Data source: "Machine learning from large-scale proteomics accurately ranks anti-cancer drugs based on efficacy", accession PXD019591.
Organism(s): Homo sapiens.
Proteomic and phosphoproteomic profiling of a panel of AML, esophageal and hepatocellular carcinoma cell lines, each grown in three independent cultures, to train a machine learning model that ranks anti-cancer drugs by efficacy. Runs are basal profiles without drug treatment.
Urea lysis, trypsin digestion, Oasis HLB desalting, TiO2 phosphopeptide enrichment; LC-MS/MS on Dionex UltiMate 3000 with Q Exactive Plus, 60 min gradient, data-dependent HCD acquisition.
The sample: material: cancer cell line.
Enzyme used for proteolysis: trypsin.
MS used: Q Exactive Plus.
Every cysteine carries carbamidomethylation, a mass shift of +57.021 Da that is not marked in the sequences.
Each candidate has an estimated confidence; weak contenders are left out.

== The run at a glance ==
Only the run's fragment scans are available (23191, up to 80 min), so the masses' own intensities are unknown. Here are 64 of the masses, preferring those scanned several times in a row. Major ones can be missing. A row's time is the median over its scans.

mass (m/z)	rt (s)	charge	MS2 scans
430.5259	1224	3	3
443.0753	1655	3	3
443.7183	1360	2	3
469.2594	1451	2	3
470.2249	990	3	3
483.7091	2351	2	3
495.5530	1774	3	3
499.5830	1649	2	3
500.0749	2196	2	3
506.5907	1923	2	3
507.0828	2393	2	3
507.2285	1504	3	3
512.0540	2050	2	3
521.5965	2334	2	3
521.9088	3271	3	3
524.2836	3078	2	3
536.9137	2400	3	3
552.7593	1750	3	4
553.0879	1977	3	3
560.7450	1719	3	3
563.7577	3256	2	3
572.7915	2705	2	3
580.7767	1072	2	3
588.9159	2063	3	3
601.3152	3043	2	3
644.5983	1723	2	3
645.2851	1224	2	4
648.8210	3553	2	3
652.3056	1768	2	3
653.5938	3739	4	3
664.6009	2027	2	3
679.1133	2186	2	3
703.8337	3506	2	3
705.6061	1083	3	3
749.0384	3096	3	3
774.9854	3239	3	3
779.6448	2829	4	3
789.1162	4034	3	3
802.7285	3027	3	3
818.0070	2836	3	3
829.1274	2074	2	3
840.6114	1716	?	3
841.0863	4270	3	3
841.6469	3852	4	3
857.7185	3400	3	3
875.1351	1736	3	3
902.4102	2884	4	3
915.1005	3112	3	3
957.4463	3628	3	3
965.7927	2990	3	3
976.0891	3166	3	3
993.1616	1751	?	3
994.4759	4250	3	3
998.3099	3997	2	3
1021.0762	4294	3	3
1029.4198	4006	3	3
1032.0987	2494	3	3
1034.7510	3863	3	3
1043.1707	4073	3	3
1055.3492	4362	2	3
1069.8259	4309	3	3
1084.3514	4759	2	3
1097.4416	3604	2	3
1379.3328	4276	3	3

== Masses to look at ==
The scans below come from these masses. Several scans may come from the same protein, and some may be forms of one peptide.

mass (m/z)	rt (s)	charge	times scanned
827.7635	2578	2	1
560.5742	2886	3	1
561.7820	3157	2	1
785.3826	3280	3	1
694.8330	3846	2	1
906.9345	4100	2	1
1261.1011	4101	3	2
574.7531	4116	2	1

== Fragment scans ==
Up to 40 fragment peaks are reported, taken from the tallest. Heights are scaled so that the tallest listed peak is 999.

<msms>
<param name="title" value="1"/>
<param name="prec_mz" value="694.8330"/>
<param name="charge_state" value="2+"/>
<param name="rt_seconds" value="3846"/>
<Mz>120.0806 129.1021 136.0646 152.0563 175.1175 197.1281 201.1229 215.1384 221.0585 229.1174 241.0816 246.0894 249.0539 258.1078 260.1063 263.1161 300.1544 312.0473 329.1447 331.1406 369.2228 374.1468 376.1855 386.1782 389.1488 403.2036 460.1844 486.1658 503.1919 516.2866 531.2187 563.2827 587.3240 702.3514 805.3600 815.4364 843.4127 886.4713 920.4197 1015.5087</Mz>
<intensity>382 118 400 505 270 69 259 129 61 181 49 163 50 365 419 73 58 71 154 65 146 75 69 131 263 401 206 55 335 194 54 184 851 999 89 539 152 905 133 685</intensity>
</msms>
Ions assigned: 175.1175 [y1+ +R], 403.2036 [y3+ +NN], 516.2866 [y4+ +I], 587.3240 [y5+ +A], 702.3514 [y6+ +D], 815.4364 [y7+ +I], 886.4713 [y8+ +A], 1015.5087 [y9+ +E], 246.0894 [b2+ +(+43.01)-AM], 374.1468 [b3+ +Q], 503.1919 [b4+ +E], 386.1782 [y3-NH3+], 563.2827 [y10-H2O++], 486.1658 [b4-NH3+], 201.1229 [internal ID-CO], 229.1174 [internal ID], 258.1078 [internal QE], 260.1063 [internal MQ], 300.1544 [internal AID], 329.1447 [internal QEA], 389.1488 [internal MQE], 460.1844 [internal MQEA]
Suggested sequence: (+43.01)-AMQEAIDAINNR
How sure: probable, 85%
Close rivals: none found
From: Kinesin-like protein KIF21B (KIF21B, O75037)

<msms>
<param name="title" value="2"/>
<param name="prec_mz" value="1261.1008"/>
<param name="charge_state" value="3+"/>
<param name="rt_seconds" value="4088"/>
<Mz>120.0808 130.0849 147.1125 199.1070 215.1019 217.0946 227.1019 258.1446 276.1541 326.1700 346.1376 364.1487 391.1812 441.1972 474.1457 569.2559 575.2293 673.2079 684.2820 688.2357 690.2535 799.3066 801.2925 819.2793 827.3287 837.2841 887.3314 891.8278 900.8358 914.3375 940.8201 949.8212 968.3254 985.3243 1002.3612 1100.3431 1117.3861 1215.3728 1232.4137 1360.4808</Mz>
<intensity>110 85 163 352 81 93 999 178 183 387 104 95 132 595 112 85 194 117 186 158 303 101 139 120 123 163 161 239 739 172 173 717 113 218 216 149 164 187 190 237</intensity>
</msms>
Ions assigned: 147.1125 [y1+ +K], 276.1541 [y2+ +E], 391.1812 [y3+ +D], 673.2079 [y5+ +S(+79.97)D], 364.1487 [b3+ +FSE], 130.0849 [y1-NH3+], 258.1446 [y2-H2O+], 575.2293 [y5-H3PO4+], 690.2535 [y6-H3PO4+], 1100.3431 [y9-H3PO4+], 1215.3728 [y10-H3PO4+], 949.8212 [y17-H3PO4++], 217.0946 [b2-H2O+], 346.1376 [b3-H2O+], 837.2841 [b7-NH3+], 968.3254 [b8-NH3+], 326.1700 [internal DLP], 441.1972 [internal PEVD], 569.2559 [internal PEVDGA], 120.0808 [F immonium]
Suggested sequence: FSEMMNNMGGDEDVDLPEVDGADDDS(+79.97)QDS(+79.97)DDEK
How sure: probable, 90%
Close rivals: none found
From: Prostaglandin E synthase 3 (PTGES3, Q15185)

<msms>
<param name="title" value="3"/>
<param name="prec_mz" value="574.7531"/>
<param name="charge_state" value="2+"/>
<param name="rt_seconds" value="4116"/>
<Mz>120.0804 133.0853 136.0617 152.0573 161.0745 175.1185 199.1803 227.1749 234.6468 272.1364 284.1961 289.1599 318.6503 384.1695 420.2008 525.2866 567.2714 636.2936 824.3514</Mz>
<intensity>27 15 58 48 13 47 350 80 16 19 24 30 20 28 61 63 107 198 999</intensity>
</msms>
Ions assigned: 175.1185 [y1+ +R], 289.1599 [y2+ +N], 420.2008 [y3+ +M], 567.2714 [y4+ +F], 227.1749 [b2+ +LL], 284.1961 [b3+ +G], 272.1364 [y2-NH3+], 636.2936 [y5-H3PO4+], 318.6503 [y5-H3PO4++], 384.1695 [y6-H3PO4++], 824.3514 [y7-H3PO4+], 199.1803 [a2+], 120.0804 [F immonium]
Suggested sequence: LLGMS(+79.97)FMNR
How sure: secure, 99%
Close rivals: none found
From: Leucyl-cystinyl aminopeptidase (LNPEP, Q9UIQ6)

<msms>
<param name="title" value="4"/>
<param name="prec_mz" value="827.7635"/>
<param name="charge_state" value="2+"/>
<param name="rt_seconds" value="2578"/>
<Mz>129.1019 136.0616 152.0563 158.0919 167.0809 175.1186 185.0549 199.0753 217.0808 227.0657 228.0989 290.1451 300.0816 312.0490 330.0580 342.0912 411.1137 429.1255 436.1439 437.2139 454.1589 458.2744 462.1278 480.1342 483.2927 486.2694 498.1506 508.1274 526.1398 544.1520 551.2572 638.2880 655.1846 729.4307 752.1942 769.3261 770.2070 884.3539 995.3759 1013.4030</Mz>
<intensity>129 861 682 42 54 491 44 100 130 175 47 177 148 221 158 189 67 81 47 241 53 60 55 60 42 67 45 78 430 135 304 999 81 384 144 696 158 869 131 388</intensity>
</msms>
Ions assigned: 175.1186 [y1+ +R], 290.1451 [y2+ +D], 437.2139 [y3+ +F], 551.2572 [y4+ +N], 638.2880 [y5+ +S], 769.3261 [y6+ +M], 884.3539 [y7+ +D], 1013.4030 [y8+ +E], 158.0919 [y1-NH3+], 227.0657 [b2-H2O+], 342.0912 [b3-H2O+], 429.1255 [b4-H3PO4+], 544.1520 [b5-H3PO4+], 217.0808 [a2+]
Suggested sequence: EDDS(+79.97)DEDMSNFDR
How sure: secure, 99%
Close rivals: none found
From: Prostaglandin E synthase 3 (PTGES3, Q15185)

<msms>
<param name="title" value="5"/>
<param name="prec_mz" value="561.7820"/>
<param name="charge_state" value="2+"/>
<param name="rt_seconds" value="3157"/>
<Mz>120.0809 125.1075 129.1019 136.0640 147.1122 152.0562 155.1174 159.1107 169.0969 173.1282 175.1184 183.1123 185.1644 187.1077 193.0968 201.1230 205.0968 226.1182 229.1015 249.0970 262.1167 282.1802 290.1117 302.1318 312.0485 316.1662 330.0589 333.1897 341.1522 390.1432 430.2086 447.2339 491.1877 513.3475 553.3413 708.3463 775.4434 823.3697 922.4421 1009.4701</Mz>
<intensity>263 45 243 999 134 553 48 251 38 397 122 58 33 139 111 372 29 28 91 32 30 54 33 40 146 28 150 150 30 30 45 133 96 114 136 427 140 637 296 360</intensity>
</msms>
Ions assigned: 147.1122 [y1+ +K], 333.1897 [y2+ +W], 447.2339 [y3+ +N], 708.3463 [y5+ +FN], 823.3697 [y6+ +D], 922.4421 [y7+ +V], 1009.4701 [y8+ +S], 201.1230 [b2+ +LS], 129.1019 [y1-H2O+], 316.1662 [y2-NH3+], 430.2086 [y3-NH3+], 183.1123 [b2-H2O+], 282.1802 [b3-H2O+], 173.1282 [a2+], 159.1107 [internal SV-CO], 169.0969 [internal SV-H2O], 187.1077 [internal SV], 262.1167 [internal FN], 302.1318 [internal SVD], 491.1877 [internal DFNN], 120.0809 [F immonium]
Suggested sequence: LSVDFNNWK
How sure: secure, 99%
Close rivals: none found
From: Prostaglandin E synthase 3 (PTGES3, Q15185)

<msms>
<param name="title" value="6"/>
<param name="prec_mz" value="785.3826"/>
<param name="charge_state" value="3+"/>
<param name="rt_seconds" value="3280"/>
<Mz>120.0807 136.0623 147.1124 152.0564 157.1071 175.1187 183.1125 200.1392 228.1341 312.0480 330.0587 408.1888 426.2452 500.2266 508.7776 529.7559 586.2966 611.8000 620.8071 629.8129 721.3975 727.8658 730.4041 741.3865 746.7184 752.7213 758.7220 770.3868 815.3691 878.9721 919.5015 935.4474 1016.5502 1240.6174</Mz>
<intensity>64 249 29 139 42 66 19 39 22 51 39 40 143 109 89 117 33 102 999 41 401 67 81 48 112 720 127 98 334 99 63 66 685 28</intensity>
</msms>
Ions assigned: 175.1187 [y1+ +R], 919.5015 [y9+], 1016.5502 [y10+ +P], 508.7776 [y10++], 770.3868 [y14++], 500.2266 [b4+], 815.3691 [b7+ +SLD], 408.1888 [b7++], 529.7559 [b9++ +SR], 586.2966 [b10++ +L], 157.1071 [y1-H2O+], 721.3975 [y14-H3PO4++], 878.9721 [y17-H3PO4++], 1240.6174 [b11-H3PO4+], 620.8071 [b11-H3PO4++], 752.7213 [p-H3PO4+++], 120.0807 [F immonium]
Suggested sequence: RPMDSLDSRLS(+79.97)PPAGLFTSAR
How sure: probable, 90%
Close rivals: none found
From: Signal transducer and activator of transcription 5A (STAT5A, P42229)

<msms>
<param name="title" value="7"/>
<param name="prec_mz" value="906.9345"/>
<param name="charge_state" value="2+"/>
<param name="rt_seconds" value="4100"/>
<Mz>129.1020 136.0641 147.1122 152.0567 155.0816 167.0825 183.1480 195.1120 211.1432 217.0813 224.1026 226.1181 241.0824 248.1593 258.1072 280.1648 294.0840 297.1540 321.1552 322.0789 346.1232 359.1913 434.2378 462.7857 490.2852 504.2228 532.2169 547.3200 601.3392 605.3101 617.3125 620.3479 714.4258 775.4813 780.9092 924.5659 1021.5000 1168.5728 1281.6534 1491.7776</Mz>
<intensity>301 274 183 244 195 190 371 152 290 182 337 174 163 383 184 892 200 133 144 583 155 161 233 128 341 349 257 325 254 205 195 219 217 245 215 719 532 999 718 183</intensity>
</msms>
Ions assigned: 147.1122 [y1+ +K], 248.1593 [y2+ +T], 490.2852 [y4+ +LE], 605.3101 [y5+ +D], 1021.5000 [y9+], 1168.5728 [y10+ +F], 1281.6534 [y11+ +L], 1491.7776 [y13+ +PL], 155.0816 [b2+ +PG], 322.0789 [b3+ +S(+79.97)], 532.2169 [b5+ +PL], 129.1020 [y1-H2O+], 359.1913 [y3-H2O+], 780.9092 [y14-H3PO4++], 224.1026 [b3-H3PO4+], 321.1552 [b4-H3PO4+], 434.2378 [b5-H3PO4+], 547.3200 [b6-H3PO4+], 294.0840 [a3+], 504.2228 [a5+], 183.1480 [internal PL-CO], 211.1432 [internal PL]
Suggested sequence: PGS(+79.97)PLLFDSTLDLETK
How sure: secure, 99%
Close rivals: none found
From: Transcription termination factor 2 (TTF2, Q9UNY4)

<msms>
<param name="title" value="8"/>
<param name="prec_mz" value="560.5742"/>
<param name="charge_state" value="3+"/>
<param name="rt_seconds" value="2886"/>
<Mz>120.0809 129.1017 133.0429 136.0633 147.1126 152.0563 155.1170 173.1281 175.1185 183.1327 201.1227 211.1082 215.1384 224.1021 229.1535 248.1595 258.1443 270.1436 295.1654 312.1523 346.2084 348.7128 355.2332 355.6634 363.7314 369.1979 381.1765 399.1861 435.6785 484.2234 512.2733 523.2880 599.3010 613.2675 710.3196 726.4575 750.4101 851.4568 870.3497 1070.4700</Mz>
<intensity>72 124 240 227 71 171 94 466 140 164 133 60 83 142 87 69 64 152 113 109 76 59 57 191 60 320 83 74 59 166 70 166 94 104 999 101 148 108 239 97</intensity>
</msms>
Ions assigned: 175.1185 [y1+ +R], 369.1979 [y3+ +GH], 484.2234 [y4+ +D], 613.2675 [y5+ +E], 710.3196 [y6+ +P], 355.6634 [y6++], 870.3497 [y7+ +C], 435.6785 [y7++], 1070.4700 [y9+ +SL], 201.1227 [b2+ +SL], 270.1436 [b3-H3PO4+], 512.2733 [b5-H3PO4+], 599.3010 [b6-H3PO4+], 173.1281 [a2+], 133.0429 [C(cam) immonium]
Suggested sequence: SLS(+79.97)IESLCPEDGHR
How sure: probable, 90%
Close rivals: S(+79.97)LSIESLCPEDGHR, outside chance, 5%
From: StAR-related lipid transfer protein 8 (STARD8, Q92502)

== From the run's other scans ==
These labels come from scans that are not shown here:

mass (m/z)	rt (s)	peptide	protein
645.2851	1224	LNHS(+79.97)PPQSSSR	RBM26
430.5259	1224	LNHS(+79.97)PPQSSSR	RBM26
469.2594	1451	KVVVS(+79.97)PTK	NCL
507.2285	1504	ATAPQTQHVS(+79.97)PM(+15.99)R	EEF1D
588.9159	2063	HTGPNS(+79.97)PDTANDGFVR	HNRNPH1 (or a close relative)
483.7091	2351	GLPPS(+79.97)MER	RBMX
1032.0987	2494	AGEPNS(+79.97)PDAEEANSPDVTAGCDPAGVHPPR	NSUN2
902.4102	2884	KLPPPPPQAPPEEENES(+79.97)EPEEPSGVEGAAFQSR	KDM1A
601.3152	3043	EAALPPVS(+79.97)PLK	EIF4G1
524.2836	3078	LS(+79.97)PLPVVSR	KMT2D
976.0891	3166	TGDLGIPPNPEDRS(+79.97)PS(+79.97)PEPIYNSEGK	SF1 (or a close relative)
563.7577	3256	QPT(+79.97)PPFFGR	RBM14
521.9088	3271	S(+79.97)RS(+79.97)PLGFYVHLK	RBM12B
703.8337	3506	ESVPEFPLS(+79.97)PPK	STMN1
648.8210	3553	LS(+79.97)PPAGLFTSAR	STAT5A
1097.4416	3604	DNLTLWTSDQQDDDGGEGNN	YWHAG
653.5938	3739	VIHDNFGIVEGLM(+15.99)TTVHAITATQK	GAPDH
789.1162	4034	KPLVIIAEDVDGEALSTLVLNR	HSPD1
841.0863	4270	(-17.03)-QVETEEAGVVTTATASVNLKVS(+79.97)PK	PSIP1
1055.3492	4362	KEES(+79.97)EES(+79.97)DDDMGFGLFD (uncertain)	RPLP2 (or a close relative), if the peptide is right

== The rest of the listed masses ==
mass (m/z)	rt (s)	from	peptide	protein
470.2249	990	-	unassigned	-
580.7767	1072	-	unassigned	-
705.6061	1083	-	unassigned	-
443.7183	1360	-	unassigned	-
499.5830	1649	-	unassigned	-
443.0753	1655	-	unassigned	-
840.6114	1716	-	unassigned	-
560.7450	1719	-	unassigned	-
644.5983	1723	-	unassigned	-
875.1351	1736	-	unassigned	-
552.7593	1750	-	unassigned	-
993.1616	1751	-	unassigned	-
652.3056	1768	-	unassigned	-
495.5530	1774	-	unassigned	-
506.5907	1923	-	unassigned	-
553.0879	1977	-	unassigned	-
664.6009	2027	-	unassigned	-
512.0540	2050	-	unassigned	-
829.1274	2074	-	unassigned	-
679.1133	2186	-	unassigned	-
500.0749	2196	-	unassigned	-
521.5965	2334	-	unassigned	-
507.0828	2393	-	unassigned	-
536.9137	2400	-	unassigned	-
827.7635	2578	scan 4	EDDS(+79.97)DEDMSNFDR	PTGES3
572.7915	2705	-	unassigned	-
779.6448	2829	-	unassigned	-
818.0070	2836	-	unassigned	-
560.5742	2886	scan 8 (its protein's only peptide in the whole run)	SLS(+79.97)IESLCPEDGHR (site uncertain)	STARD8 (rests on one peptide)
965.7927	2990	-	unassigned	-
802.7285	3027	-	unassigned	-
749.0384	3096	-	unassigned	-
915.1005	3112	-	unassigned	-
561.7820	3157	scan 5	LSVDFNNWK	PTGES3
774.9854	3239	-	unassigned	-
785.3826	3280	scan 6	RPMDSLDSRLS(+79.97)PPAGLFTSAR	STAT5A
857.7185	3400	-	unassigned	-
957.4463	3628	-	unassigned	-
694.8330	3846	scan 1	(+43.01)-AMQEAIDAINNR	KIF21B
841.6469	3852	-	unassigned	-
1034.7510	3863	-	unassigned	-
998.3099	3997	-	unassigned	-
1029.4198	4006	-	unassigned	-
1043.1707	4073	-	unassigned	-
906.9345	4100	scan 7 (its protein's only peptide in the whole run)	PGS(+79.97)PLLFDSTLDLETK	TTF2 (rests on one peptide)
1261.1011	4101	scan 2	FSEMMNNMGGDEDVDLPEVDGADDDS(+79.97)QDS(+79.97)DDEK	PTGES3
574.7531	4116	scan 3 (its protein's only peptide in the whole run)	LLGMS(+79.97)FMNR	LNPEP (rests on one peptide)
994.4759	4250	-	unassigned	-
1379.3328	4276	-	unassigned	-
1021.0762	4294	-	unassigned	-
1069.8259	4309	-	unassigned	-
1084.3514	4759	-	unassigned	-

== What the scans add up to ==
- Scans 2, 4 and 5: 3 peptides of Prostaglandin E synthase 3 (PTGES3, Q15185). These scans cover residues 99-107 and 110-155 of its 160 residues.